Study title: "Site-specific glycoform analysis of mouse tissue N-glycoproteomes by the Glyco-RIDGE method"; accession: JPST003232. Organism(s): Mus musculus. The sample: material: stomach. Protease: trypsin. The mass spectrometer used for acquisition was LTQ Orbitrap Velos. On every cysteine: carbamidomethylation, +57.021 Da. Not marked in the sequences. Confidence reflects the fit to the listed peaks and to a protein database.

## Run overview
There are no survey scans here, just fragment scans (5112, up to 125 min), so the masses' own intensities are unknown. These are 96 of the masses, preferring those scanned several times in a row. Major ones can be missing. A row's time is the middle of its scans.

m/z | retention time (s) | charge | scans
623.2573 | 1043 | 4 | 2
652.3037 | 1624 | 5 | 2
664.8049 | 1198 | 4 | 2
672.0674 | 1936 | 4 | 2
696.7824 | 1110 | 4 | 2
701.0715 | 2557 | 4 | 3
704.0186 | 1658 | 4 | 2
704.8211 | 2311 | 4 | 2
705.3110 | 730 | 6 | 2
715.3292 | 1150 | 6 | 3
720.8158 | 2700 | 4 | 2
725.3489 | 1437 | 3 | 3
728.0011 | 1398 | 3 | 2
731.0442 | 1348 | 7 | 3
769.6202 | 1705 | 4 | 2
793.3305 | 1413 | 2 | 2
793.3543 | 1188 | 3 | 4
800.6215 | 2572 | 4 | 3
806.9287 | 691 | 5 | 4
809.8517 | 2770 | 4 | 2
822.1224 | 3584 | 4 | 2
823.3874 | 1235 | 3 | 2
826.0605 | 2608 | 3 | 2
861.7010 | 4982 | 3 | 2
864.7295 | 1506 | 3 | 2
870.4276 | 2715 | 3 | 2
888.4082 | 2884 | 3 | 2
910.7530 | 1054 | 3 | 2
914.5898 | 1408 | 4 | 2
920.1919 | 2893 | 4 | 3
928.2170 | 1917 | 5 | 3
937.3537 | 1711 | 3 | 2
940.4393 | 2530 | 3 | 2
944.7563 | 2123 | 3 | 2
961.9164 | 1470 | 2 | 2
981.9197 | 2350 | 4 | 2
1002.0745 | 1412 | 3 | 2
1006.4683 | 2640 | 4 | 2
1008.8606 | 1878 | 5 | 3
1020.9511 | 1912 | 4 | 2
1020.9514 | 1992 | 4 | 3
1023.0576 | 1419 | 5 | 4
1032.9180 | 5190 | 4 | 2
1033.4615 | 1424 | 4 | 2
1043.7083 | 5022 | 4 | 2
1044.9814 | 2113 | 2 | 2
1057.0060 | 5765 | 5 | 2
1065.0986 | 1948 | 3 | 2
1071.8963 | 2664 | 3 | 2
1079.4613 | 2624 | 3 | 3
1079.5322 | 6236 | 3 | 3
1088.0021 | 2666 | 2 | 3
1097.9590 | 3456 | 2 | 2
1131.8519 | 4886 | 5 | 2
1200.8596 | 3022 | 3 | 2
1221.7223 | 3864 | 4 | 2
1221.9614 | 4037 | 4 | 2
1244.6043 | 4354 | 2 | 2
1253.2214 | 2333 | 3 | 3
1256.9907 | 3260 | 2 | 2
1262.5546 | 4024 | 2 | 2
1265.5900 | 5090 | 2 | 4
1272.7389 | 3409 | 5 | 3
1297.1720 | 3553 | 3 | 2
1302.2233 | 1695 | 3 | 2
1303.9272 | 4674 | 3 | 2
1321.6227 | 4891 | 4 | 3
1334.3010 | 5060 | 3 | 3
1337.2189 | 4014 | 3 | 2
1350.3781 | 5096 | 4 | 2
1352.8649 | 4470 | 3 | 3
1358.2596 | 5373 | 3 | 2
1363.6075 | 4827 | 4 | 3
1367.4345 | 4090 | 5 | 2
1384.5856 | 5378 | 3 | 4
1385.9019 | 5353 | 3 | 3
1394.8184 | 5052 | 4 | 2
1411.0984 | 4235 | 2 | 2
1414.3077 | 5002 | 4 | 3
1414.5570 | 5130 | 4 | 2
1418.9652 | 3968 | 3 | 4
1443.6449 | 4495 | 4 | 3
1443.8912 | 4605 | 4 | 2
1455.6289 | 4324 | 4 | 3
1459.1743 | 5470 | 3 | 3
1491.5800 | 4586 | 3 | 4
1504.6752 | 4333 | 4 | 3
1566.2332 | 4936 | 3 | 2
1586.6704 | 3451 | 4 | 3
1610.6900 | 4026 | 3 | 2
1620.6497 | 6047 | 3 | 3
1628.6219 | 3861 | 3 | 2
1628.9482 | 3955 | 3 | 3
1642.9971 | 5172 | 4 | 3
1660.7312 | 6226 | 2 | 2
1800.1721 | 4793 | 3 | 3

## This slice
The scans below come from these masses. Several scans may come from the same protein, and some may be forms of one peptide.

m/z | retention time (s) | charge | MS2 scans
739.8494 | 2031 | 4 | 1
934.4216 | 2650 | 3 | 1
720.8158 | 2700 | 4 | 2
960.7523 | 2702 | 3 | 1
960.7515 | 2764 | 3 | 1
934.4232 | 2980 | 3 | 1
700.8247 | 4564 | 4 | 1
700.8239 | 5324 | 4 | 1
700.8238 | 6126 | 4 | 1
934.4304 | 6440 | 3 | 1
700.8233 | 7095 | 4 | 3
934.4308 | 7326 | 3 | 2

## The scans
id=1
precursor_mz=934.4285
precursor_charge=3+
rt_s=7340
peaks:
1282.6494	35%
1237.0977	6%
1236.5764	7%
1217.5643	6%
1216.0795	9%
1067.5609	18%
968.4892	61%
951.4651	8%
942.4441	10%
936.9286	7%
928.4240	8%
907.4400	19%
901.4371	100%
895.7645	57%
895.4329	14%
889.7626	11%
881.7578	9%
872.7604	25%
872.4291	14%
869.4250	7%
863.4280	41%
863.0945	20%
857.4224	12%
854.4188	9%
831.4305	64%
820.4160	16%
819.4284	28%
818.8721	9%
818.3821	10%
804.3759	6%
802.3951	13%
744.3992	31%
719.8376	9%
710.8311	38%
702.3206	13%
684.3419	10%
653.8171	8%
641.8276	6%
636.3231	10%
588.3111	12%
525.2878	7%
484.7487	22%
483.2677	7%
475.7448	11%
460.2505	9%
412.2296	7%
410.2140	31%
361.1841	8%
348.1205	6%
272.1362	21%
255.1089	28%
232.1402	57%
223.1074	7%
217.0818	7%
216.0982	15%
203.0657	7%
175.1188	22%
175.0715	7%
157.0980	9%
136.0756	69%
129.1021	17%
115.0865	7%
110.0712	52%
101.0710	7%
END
Putative IDs:
* DRPRQPS(ph)PSQSSDSQVHSGVQVEGR at M+1, probability 0.98
From: Truncated profilaggrin/filaggrin flaky tail mutant form (Flg, C1KG51), a common contaminant
Identified fragments:
- y1, 175.1188
- y2, 232.1402
- y3, 361.1841
- y4, 460.2505
- y5, 588.3111
- y7, 744.3992
- y8, 831.4305
- y9, 968.4892
- y9++, 484.7487
- y10, 1067.5609
- y12, 1282.6494
- y12++, 641.8276
- y18++, 942.4441
- b2, 272.1362
- b4, 525.2878
- y9-NH3, 951.4651
- y9-H2O++, 475.7448
- y23-H3PO4++, 1216.0795
- b2-NH3, 255.1089
- b5-NH3, 636.3231
- b7-H3PO4, 819.4284
- b7-H3PO4++, 410.2140
- b13-H3PO4++, 710.8311
- b15-H3PO4++, 818.3821
- parent-H3PO4+++, 901.4371
- parent-NH3+++, 928.4240
- int. GV-CO, 129.1021
- int. GV, 157.0980
- int. SS, 175.0715
- int. SD, 203.0657
- int. SQ, 216.0982
- Q immonium, 101.0710
- H immonium, 110.0712

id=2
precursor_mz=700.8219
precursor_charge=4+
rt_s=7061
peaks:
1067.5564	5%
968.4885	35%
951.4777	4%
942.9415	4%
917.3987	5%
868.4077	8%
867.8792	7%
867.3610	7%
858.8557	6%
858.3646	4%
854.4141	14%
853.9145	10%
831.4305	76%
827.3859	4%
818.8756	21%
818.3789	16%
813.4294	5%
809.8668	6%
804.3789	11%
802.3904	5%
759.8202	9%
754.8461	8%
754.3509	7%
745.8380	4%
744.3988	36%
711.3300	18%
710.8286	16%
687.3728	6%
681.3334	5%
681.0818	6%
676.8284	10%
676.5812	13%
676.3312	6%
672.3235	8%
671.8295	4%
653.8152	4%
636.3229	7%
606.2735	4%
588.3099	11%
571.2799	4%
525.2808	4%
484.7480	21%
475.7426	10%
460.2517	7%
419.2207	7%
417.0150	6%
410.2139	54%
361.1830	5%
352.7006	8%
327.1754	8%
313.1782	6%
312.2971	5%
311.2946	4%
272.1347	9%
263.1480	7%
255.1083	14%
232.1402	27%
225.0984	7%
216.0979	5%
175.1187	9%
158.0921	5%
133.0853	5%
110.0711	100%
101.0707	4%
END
Putative IDs:
* DRPRQPS(ph)PSQSSDSQVHSGVQVEGR, probability 0.75
* DRPRQPSPSQS(ph)SDSQVHSGVQVEGR, probability 0.10
* DRPRQPSPS(ph)QSSDSQVHSGVQVEGR, probability 0.05
* DRPRQPSPSQSS(ph)DSQVHSGVQVEGR, probability 0.05
From: Truncated profilaggrin/filaggrin flaky tail mutant form (Flg, C1KG51), a common contaminant
Identified fragments under the best match:
- y1, 175.1187
- y2, 232.1402
- y3, 361.1830
- y4, 460.2517
- y5, 588.3099
- y6, 687.3728
- y7, 744.3988
- y8, 831.4305
- y9, 968.4885
- y9++, 484.7480
- y10, 1067.5564
- b2, 272.1347
- b4++, 263.1480
- b5++, 327.1754
- b7, 917.3987
- b13++, 759.8202
- b15++, 867.3610
- y1-NH3, 158.0921
- y5-NH3, 571.2799
- y9-H2O++, 475.7426
- b2-NH3, 255.1083
- b5-NH3, 636.3229
- b7-H3PO4++, 410.2139
- b10-H2O++, 606.2735
- b13-H3PO4++, 710.8286
- b14-H3PO4++, 754.3509
- b15-H3PO4++, 818.3789
- b15-H2O++, 858.3646
- b15-NH3++, 858.8557
- parent-H3PO4++++, 676.3312
- int. SQ, 216.0979
- int. HS, 225.0984
- Q immonium, 101.0707
- H immonium, 110.0711
- parent-H3PO4++++ 13C, 676.5812
- parent-H3PO4++++ 13C2, 676.8284
- b13-H3PO4++ 13C, 711.3300
- b14-H3PO4++ 13C, 754.8461
- b15-H3PO4++ 13C, 818.8756

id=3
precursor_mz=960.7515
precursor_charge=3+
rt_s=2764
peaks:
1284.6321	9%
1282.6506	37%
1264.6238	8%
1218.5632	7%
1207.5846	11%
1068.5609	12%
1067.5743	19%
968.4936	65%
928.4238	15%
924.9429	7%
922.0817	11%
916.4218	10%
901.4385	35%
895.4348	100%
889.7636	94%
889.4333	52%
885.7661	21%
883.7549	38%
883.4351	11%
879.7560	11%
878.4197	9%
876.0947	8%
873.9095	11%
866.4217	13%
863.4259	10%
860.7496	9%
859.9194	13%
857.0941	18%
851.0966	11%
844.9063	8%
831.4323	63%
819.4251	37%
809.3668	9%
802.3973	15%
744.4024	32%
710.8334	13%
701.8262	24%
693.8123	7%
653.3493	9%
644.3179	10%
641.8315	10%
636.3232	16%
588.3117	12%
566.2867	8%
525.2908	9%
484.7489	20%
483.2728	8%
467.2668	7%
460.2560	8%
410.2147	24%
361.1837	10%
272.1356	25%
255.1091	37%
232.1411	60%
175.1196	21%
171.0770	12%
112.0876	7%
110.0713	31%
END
Putative IDs:
* DRPRQPS(ph)PSQS(ph)SDSQVHSGVQVEGR, probability 0.35
* DRPRQPS(ph)PSQSS(ph)DSQVHSGVQVEGR, probability 0.35
* DRPRQPS(ph)PSQSSDS(ph)QVHSGVQVEGR, probability 0.20
* DRPRQPS(ph)PS(ph)QSSDSQVHSGVQVEGR, probability 0.05
From: Truncated profilaggrin/filaggrin flaky tail mutant form (Flg, C1KG51), a common contaminant
Identified fragments under the best match:
- y1, 175.1196
- y2, 232.1411
- y3, 361.1837
- y4, 460.2560
- y5, 588.3117
- y7, 744.4024
- y8, 831.4323
- y9, 968.4936
- y9++, 484.7489
- y12, 1282.6506
- y12++, 641.8315
- b2, 272.1356
- b4, 525.2908
- b5, 653.3493
- b2-NH3, 255.1091
- b5-NH3, 636.3232
- b7-H3PO4, 819.4251
- b7-H3PO4++, 410.2147
- b10-H3PO4++, 566.2867
- H immonium, 110.0713
- R-NH3 immonium, 112.0876

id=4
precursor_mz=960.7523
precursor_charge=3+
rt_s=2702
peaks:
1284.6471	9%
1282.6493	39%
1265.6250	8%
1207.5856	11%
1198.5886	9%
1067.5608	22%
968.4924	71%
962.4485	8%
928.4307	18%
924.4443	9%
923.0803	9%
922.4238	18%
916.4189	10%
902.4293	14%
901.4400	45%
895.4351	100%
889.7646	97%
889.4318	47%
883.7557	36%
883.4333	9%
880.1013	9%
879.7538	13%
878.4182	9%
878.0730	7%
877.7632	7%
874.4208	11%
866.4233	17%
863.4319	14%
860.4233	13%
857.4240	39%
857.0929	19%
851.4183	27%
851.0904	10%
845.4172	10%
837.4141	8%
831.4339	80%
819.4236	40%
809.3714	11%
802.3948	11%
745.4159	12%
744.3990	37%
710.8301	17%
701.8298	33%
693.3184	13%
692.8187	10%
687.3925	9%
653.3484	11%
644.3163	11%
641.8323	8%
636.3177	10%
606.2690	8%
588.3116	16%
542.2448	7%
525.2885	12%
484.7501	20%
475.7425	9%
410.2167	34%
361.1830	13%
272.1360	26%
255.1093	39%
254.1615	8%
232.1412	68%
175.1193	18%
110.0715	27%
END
Putative IDs:
* DRPRQPS(ph)PS(ph)QSSDSQVHSGVQVEGR, probability 0.90
* DRPRQPS(ph)PSQS(ph)SDSQVHSGVQVEGR, probability 0.05
From: Truncated profilaggrin/filaggrin flaky tail mutant form (Flg, C1KG51), a common contaminant
Identified fragments under the best match:
- y1, 175.1193
- y2, 232.1412
- y3, 361.1830
- y5, 588.3116
- y7, 744.3990
- y8, 831.4339
- y9, 968.4924
- y9++, 484.7501
- y10, 1067.5608
- y12, 1282.6493
- y12++, 641.8323
- b2, 272.1360
- b4, 525.2885
- b5, 653.3484
- y9-H2O++, 475.7425
- y12-NH3, 1265.6250
- b2-NH3, 255.1093
- b5-NH3, 636.3177
- b7-H3PO4, 819.4236
- b7-H3PO4++, 410.2167
- b9-H3PO4++, 542.2448
- b10-H3PO4++, 606.2690
- int. RP, 254.1615
- H immonium, 110.0715

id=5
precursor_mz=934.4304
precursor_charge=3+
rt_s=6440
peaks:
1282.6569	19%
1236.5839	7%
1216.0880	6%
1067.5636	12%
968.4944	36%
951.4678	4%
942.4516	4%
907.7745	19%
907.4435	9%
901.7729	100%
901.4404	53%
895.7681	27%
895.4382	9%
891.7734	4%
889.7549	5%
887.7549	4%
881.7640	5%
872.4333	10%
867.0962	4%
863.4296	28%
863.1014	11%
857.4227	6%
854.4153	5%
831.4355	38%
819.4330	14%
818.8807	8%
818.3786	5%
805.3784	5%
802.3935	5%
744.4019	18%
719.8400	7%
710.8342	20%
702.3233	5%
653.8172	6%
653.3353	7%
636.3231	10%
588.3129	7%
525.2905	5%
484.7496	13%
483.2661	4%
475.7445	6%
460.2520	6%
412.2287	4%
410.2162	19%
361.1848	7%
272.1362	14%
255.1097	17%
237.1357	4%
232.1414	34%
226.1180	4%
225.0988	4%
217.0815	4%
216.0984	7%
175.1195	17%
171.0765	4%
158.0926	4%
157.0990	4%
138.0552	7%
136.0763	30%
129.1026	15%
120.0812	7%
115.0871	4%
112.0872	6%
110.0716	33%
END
Putative IDs:
* DRPRQPS(ph)PSQSSDSQVHSGVQVEGR at M+1, probability 0.99
From: Truncated profilaggrin/filaggrin flaky tail mutant form (Flg, C1KG51), a common contaminant
Identified fragments:
- y1, 175.1195
- y2, 232.1414
- y3, 361.1848
- y4, 460.2520
- y5, 588.3129
- y7, 744.4019
- y8, 831.4355
- y9, 968.4944
- y9++, 484.7496
- y10, 1067.5636
- y12, 1282.6569
- y18++, 942.4516
- b2, 272.1362
- b4, 525.2905
- y1-NH3, 158.0926
- y9-NH3, 951.4678
- y9-H2O++, 475.7445
- y23-H3PO4++, 1216.0880
- b2-NH3, 255.1097
- b5-NH3, 636.3231
- b7-H3PO4, 819.4330
- b7-H3PO4++, 410.2162
- b13-H3PO4++, 710.8342
- b15-H3PO4++, 818.3786
- parent-H3PO4+++, 901.4404
- int. GV-CO, 129.1026
- int. GV, 157.0990
- int. SQ, 216.0984
- int. HS, 225.0988
- int. QP, 226.1180
- int. VH, 237.1357
- H immonium, 110.0716
- R-NH3 immonium, 112.0872
- b15-H3PO4++ 13C, 818.8807
- parent-H3PO4+++ 13C, 901.7729

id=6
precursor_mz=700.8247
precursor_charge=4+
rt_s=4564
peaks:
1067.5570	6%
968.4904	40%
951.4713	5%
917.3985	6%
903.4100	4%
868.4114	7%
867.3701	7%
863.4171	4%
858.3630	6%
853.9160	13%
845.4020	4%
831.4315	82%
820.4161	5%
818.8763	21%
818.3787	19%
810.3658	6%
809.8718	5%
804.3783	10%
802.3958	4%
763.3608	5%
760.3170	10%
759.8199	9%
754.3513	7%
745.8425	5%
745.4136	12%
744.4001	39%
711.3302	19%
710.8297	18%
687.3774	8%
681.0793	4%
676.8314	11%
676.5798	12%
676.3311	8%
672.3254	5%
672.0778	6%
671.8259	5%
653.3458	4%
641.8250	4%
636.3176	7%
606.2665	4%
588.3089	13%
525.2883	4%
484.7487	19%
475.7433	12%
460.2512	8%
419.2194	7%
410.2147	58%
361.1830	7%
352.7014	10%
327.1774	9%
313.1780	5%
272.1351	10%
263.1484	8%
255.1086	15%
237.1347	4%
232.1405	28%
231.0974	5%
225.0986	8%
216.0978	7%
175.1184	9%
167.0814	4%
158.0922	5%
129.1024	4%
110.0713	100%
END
Relative to scan 4, this peptide measures about 79.97 Da lighter. Recurring here: that scan's y3, y5, y7, y8, y9, y9++, y10 and y12++.
Putative IDs:
* DRPRQPS(ph)PSQSSDSQVHSGVQVEGR, probability 0.60
* DRPRQPSPSQS(ph)SDSQVHSGVQVEGR, probability 0.15
* DRPRQPSPS(ph)QSSDSQVHSGVQVEGR, probability 0.10
* DRPRQPSPSQSS(ph)DSQVHSGVQVEGR, probability 0.10
From: Truncated profilaggrin/filaggrin flaky tail mutant form (Flg, C1KG51), a common contaminant
Identified fragments under the best match:
- y1, 175.1184
- y2, 232.1405
- y3, 361.1830
- y4, 460.2512
- y5, 588.3089
- y6, 687.3774
- y7, 744.4001
- y8, 831.4315
- y9, 968.4904
- y9++, 484.7487
- y10, 1067.5570
- y12++, 641.8250
- b2, 272.1351
- b4, 525.2883
- b4++, 263.1484
- b5, 653.3458
- b5++, 327.1774
- b7, 917.3985
- b13++, 759.8199
- b15++, 867.3701
- y1-NH3, 158.0922
- y9-NH3, 951.4713
- y9-H2O++, 475.7433
- b2-NH3, 255.1086
- b5-NH3, 636.3176
- b7-H3PO4++, 410.2147
- b10-H2O++, 606.2665
- b13-H3PO4++, 710.8297
- b14-H3PO4++, 754.3513
- b15-H3PO4++, 818.3787
- b15-H2O++, 858.3630
- parent-H3PO4++++, 676.3311
- int. SQ, 216.0978
- int. HS, 225.0986
- int. VH, 237.1347
- H immonium, 110.0713
- parent-H3PO4++++ 13C, 676.5798
- parent-H3PO4++++ 13C2, 676.8314
- b13-H3PO4++ 13C, 711.3302
- b13++ 13C, 760.3170
- b15-H3PO4++ 13C, 818.8763

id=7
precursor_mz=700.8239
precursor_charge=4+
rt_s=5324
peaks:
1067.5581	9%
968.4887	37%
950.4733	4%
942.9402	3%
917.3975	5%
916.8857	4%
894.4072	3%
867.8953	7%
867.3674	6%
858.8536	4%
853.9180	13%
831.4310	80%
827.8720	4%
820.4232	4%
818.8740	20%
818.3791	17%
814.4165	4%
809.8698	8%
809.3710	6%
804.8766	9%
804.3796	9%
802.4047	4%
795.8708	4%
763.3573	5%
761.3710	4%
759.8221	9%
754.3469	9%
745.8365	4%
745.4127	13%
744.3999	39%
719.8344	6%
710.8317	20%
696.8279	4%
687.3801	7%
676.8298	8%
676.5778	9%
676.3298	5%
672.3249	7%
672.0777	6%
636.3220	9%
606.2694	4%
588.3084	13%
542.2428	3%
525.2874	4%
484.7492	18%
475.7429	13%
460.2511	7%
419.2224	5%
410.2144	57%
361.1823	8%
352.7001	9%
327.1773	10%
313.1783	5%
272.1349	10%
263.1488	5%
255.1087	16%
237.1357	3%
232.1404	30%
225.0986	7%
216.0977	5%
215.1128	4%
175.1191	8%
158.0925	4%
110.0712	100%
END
Against scan 4, this peptide measures about 79.97 Da lighter. The peaks in common include scan 4's y2, y3, y5, y7, y8, y9, y9++ and y10.
Putative IDs:
* DRPRQPS(ph)PSQSSDSQVHSGVQVEGR, probability 0.85
* something else, probability 0.15
From: Truncated profilaggrin/filaggrin flaky tail mutant form (Flg, C1KG51), a common contaminant
Identified fragments:
- y1, 175.1191
- y2, 232.1404
- y3, 361.1823
- y4, 460.2511
- y5, 588.3084
- y6, 687.3801
- y7, 744.3999
- y8, 831.4310
- y9, 968.4887
- y9++, 484.7492
- y10, 1067.5581
- b2, 272.1349
- b4, 525.2874
- b4++, 263.1488
- b5++, 327.1773
- b7, 917.3975
- b13++, 759.8221
- b15++, 867.3674
- y1-NH3, 158.0925
- y2-NH3, 215.1128
- y9-H2O, 950.4733
- y9-H2O++, 475.7429
- b2-NH3, 255.1087
- b5-NH3, 636.3220
- b7-H3PO4++, 410.2144
- b9-H2O++, 542.2428
- b10-H2O++, 606.2694
- b13-H3PO4++, 710.8317
- b14-H3PO4++, 754.3469
- b15-H3PO4++, 818.3791
- b15-NH3++, 858.8536
- parent-H3PO4++++, 676.3298
- int. SQ, 216.0977
- int. HS, 225.0986
- int. VH, 237.1357
- H immonium, 110.0712
- parent-H3PO4++++ 13C, 676.5778
- parent-H3PO4++++ 13C2, 676.8298
- b15-H3PO4++ 13C, 818.8740

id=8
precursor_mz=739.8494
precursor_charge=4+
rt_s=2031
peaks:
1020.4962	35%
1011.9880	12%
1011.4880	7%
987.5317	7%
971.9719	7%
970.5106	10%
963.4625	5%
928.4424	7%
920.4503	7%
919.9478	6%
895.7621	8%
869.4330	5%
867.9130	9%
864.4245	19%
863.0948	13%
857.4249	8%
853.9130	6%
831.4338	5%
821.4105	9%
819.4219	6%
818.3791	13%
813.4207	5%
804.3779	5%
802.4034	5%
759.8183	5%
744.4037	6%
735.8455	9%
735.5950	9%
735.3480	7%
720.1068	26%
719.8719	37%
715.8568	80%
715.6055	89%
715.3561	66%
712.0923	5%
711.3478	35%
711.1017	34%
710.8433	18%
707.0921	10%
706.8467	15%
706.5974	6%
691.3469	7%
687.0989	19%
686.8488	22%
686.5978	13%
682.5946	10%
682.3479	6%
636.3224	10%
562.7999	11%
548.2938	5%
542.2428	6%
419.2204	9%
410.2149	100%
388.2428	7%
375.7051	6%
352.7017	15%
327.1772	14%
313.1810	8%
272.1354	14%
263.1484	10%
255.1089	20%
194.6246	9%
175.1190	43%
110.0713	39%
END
Against scan 7, this peptide measures about 156.10 Da heavier. Shared peaks include scan 7's b2, b4++, b5++, b13++ and y1. Moved by the same mass, divided by the ion's charge: that scan's y2 to 388.2428 (y3 here), y5 to 744.4037 (y6 here), y8 to 987.5317 (y9 here), y9++ to 562.7999 (y10++ here).
Putative IDs:
* DRPRQPS(ph)PSQSSDSQVHSGVQVEGRR, probability 0.95
From: Truncated profilaggrin/filaggrin flaky tail mutant form (Flg, C1KG51), a common contaminant
Identified fragments:
- y1, 175.1190
- y3, 388.2428
- y3++, 194.6246
- y6, 744.4037
- y9, 987.5317
- y10++, 562.7999
- y13++, 719.8719
- y16++, 864.4245
- y18++, 971.9719
- y19++, 1020.4962
- y24+++, 895.7621
- b2, 272.1354
- b4++, 263.1484
- b5++, 327.1772
- b6++, 375.7051
- b13++, 759.8183
- y9-NH3, 970.5106
- y17-NH3++, 919.9478
- y18-NH3++, 963.4625
- y19-H2O++, 1011.4880
- y19-NH3++, 1011.9880
- b2-NH3, 255.1089
- b5-NH3, 636.3224
- b7-H3PO4, 819.4219
- b7-H3PO4++, 410.2149
- b9-H2O++, 542.2428
- b15-H3PO4++, 818.3791
- b16-H3PO4++, 867.9130
- parent-H3PO4++++, 715.3561
- parent-H2O++++, 735.3480
- parent-NH3++++, 735.5950
- H immonium, 110.0713
- parent-H3PO4++++ 13C, 715.6055
- parent-H3PO4++++ 13C2, 715.8568
- parent-NH3++++ 13C, 735.8455
- y17-NH3++ 13C, 920.4503

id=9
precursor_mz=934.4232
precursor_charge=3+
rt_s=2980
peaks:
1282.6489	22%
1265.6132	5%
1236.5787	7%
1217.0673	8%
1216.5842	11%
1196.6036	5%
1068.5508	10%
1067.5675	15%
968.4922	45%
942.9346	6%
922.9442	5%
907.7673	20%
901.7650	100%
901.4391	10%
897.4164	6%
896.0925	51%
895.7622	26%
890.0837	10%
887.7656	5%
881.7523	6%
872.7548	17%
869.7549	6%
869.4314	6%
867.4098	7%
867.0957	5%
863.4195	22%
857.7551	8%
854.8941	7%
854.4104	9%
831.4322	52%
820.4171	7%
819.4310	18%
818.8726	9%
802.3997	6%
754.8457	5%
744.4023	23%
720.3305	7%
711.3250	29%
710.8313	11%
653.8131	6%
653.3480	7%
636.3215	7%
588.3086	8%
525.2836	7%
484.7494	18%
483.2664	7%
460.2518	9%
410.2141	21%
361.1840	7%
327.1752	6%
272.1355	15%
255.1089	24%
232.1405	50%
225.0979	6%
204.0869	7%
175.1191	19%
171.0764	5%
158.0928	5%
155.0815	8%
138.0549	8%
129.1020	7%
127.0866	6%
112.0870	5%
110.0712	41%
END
Relative to scan 7, this peptide measures about 0.98 Da heavier. Recurring here: scan 7's y3, y4, y5, y7, y8, y9, y9++ and y10.
Putative IDs:
* DRPRQPS(ph)PSQ(deam)SSDSQVHSGVQVEGR, probability 0.90
From: Truncated profilaggrin/filaggrin flaky tail mutant form (Flg, C1KG51), a common contaminant
Identified fragments:
- y1, 175.1191
- y2, 232.1405
- y3, 361.1840
- y4, 460.2518
- y5, 588.3086
- y7, 744.4023
- y8, 831.4322
- y9, 968.4922
- y9++, 484.7494
- y10, 1067.5675
- y12, 1282.6489
- y18++, 942.9346
- b2, 272.1355
- b5, 653.3480
- b5++, 327.1752
- y1-NH3, 158.0928
- y12-NH3, 1265.6132
- y23-H3PO4++, 1216.5842
- b2-NH3, 255.1089
- b5-NH3, 636.3215
- b7-H3PO4++, 410.2141
- b12-H3PO4++, 653.8131
- b13-H3PO4++, 711.3250
- b14-H3PO4++, 754.8457
- b15-H3PO4++, 818.8726
- b23-H3PO4++, 1236.5787
- parent-H3PO4+++, 901.7650
- int. HS, 225.0979
- H immonium, 110.0712
- R-NH3 immonium, 112.0870

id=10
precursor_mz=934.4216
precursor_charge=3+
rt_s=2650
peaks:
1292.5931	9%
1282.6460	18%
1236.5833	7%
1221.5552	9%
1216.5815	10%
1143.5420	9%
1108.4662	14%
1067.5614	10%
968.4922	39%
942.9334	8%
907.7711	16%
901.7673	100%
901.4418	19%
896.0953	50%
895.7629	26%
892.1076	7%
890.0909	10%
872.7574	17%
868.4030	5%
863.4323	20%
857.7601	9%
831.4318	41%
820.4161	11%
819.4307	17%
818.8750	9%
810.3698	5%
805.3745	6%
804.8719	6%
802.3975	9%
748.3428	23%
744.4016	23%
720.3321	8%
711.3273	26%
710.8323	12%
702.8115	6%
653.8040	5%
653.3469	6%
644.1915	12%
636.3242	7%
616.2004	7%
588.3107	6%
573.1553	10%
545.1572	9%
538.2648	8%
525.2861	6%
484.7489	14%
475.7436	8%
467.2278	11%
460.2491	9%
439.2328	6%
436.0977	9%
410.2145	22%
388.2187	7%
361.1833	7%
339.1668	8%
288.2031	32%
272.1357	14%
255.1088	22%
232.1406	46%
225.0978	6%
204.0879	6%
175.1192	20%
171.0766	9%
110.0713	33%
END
Same precursor as scan 9, but 6 min earlier. A modification may sit on another residue here, which would move the fragments between the two sites. The peaks in common include scan 9's y4, y5, y7, y8, y9, y9++, y10 and y12.
Putative IDs:
* DRPRQPSPSQ(deam)SS(ph)DSQVHSGVQVEGR, probability 0.85
* something else, probability 0.15
From: Truncated profilaggrin/filaggrin flaky tail mutant form (Flg, C1KG51), a common contaminant
Identified fragments:
- y1, 175.1192
- y2, 232.1406
- y3, 361.1833
- y4, 460.2491
- y5, 588.3107
- y7, 744.4016
- y8, 831.4318
- y9, 968.4922
- y9++, 484.7489
- y10, 1067.5614
- y12, 1282.6460
- b2, 272.1357
- b4, 525.2861
- b5, 653.3469
- y9-H2O++, 475.7436
- y23-H3PO4++, 1216.5815
- b2-NH3, 255.1088
- b5-NH3, 636.3242
- b7-H2O, 819.4307
- b7-H2O++, 410.2145
- b13-H3PO4++, 711.3273
- b15-H3PO4++, 818.8750
- b16-H3PO4++, 868.4030
- b23-H3PO4++, 1236.5833
- parent-H3PO4+++, 901.7673
- int. HS, 225.0978
- H immonium, 110.0713

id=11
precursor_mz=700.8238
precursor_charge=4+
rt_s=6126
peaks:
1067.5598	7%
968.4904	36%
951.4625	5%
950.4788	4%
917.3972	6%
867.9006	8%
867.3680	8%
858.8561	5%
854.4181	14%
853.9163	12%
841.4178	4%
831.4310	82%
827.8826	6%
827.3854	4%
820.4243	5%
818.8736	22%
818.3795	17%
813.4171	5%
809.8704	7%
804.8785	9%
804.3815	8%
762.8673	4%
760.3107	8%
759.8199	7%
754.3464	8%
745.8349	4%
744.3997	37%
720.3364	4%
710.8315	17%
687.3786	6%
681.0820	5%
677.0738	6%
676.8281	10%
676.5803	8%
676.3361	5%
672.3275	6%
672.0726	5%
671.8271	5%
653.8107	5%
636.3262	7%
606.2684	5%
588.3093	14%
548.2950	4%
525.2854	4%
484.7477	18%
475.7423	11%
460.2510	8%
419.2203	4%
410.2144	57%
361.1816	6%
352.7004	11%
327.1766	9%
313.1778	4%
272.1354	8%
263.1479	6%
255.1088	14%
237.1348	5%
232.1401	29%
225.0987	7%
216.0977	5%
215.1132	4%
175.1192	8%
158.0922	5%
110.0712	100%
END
The same precursor as scan 7, but 13 min later. Recurring here: scan 7's y4, y5, y6, y7, y8, y9, y9++ and y10.
Putative IDs:
* DRPRQPS(ph)PSQSSDSQVHSGVQVEGR, probability 0.75
* DRPRQPSPSQS(ph)SDSQVHSGVQVEGR, probability 0.10
* DRPRQPSPS(ph)QSSDSQVHSGVQVEGR, probability 0.05
* DRPRQPSPSQSS(ph)DSQVHSGVQVEGR, probability 0.05
From: Truncated profilaggrin/filaggrin flaky tail mutant form (Flg, C1KG51), a common contaminant
Identified fragments under the best match:
- y1, 175.1192
- y2, 232.1401
- y3, 361.1816
- y4, 460.2510
- y5, 588.3093
- y6, 687.3786
- y7, 744.3997
- y8, 831.4310
- y9, 968.4904
- y9++, 484.7477
- y10, 1067.5598
- b2, 272.1354
- b4, 525.2854
- b4++, 263.1479
- b5++, 327.1766
- b7, 917.3972
- b13++, 759.8199
- b15++, 867.3680
- y1-NH3, 158.0922
- y2-NH3, 215.1132
- y8-H2O, 813.4171
- y9-H2O, 950.4788
- y9-NH3, 951.4625
- y9-H2O++, 475.7423
- b2-NH3, 255.1088
- b5-NH3, 636.3262
- b7-H3PO4++, 410.2144
- b10-H2O++, 606.2684
- b13-H3PO4++, 710.8315
- b14-H3PO4++, 754.3464
- b15-H3PO4++, 818.3795
- b15-NH3++, 858.8561
- parent-H3PO4++++, 676.3361
- int. SQ, 216.0977
- int. HS, 225.0987
- int. VH, 237.1348
- H immonium, 110.0712

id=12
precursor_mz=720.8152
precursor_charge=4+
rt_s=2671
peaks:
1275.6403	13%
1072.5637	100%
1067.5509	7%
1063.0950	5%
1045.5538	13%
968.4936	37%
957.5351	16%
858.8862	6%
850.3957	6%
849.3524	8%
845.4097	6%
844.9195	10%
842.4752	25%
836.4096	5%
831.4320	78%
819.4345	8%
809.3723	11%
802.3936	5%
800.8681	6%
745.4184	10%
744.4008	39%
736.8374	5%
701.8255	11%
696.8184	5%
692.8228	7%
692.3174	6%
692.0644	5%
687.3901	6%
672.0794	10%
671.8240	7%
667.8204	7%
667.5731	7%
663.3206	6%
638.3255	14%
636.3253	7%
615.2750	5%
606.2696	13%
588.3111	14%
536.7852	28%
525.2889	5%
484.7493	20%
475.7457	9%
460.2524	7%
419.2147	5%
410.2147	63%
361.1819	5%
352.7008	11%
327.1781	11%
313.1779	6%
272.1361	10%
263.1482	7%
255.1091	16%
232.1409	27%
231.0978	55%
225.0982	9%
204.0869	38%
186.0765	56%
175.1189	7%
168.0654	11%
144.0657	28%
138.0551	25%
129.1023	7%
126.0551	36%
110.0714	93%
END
Same neutral mass as scan 4, in a different charge state. Shared peaks include that scan's y2, y3, y5, y7, y8, y9, y9++ and y10.
Putative IDs:
* DRPRQPS(ph)PS(ph)QSSDSQVHSGVQVEGR, probability 0.50
* DRPRQPS(ph)PSQSS(ph)DSQVHSGVQVEGR, probability 0.15
* DRPRQPS(ph)PSQS(ph)SDSQVHSGVQVEGR, probability 0.15
* DRPRQPS(ph)PSQSSDS(ph)QVHSGVQVEGR, probability 0.10
From: Truncated profilaggrin/filaggrin flaky tail mutant form (Flg, C1KG51), a common contaminant
Identified fragments under the best match:
- y1, 175.1189
- y2, 232.1409
- y3, 361.1819
- y4, 460.2524
- y5, 588.3111
- y7, 744.4008
- y8, 831.4320
- y9, 968.4936
- y9++, 484.7493
- y10, 1067.5509
- y24++++, 692.0644
- b2, 272.1361
- b4, 525.2889
- b4++, 263.1482
- b5++, 327.1781
- y9-H2O++, 475.7457
- b2-NH3, 255.1091
- b5-NH3, 636.3253
- b7-H3PO4++, 410.2147
- b10-H3PO4++, 606.2696
- int. HS, 225.0982
- H immonium, 110.0714
- y24++++ 13C, 692.3174

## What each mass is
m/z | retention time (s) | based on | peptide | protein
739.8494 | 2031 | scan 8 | DRPRQPS(ph)PSQSSDSQVHSGVQVEGRR | Flg, a contaminant
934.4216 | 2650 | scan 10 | DRPRQPSPSQ(deam)SS(ph)DSQVHSGVQVEGR | Flg, a contaminant
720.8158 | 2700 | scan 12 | DRPRQPS(ph)PS(ph)QSSDSQVHSGVQVEGR (site uncertain) | Flg, a contaminant
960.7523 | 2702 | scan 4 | DRPRQPS(ph)PS(ph)QSSDSQVHSGVQVEGR (site uncertain) | Flg, a contaminant
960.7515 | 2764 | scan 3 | DRPRQPS(ph)PSQS(ph)SDSQVHSGVQVEGR (site uncertain) | Flg, a contaminant
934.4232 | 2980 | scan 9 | DRPRQPS(ph)PSQ(deam)SSDSQVHSGVQVEGR | Flg, a contaminant
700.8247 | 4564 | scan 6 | DRPRQPS(ph)PSQSSDSQVHSGVQVEGR (site uncertain) | Flg, a contaminant
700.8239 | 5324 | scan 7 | DRPRQPS(ph)PSQSSDSQVHSGVQVEGR | Flg, a contaminant
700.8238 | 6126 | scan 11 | DRPRQPS(ph)PSQSSDSQVHSGVQVEGR (site uncertain) | Flg, a contaminant
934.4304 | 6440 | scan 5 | DRPRQPS(ph)PSQSSDSQVHSGVQVEGR at M+1 | Flg, a contaminant
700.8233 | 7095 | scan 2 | DRPRQPS(ph)PSQSSDSQVHSGVQVEGR (site uncertain) | Flg, a contaminant
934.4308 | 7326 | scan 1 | DRPRQPS(ph)PSQSSDSQVHSGVQVEGR at M+1 | Flg, a contaminant

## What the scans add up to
- Scans 1, 2, 3, 4, 5, 6, 7, 8, 9, 10, 11 and 12: 2 peptides of Truncated profilaggrin/filaggrin flaky tail mutant form (Flg, C1KG51), a common contaminant. These scans cover residues 316-341 of its 1920 residues.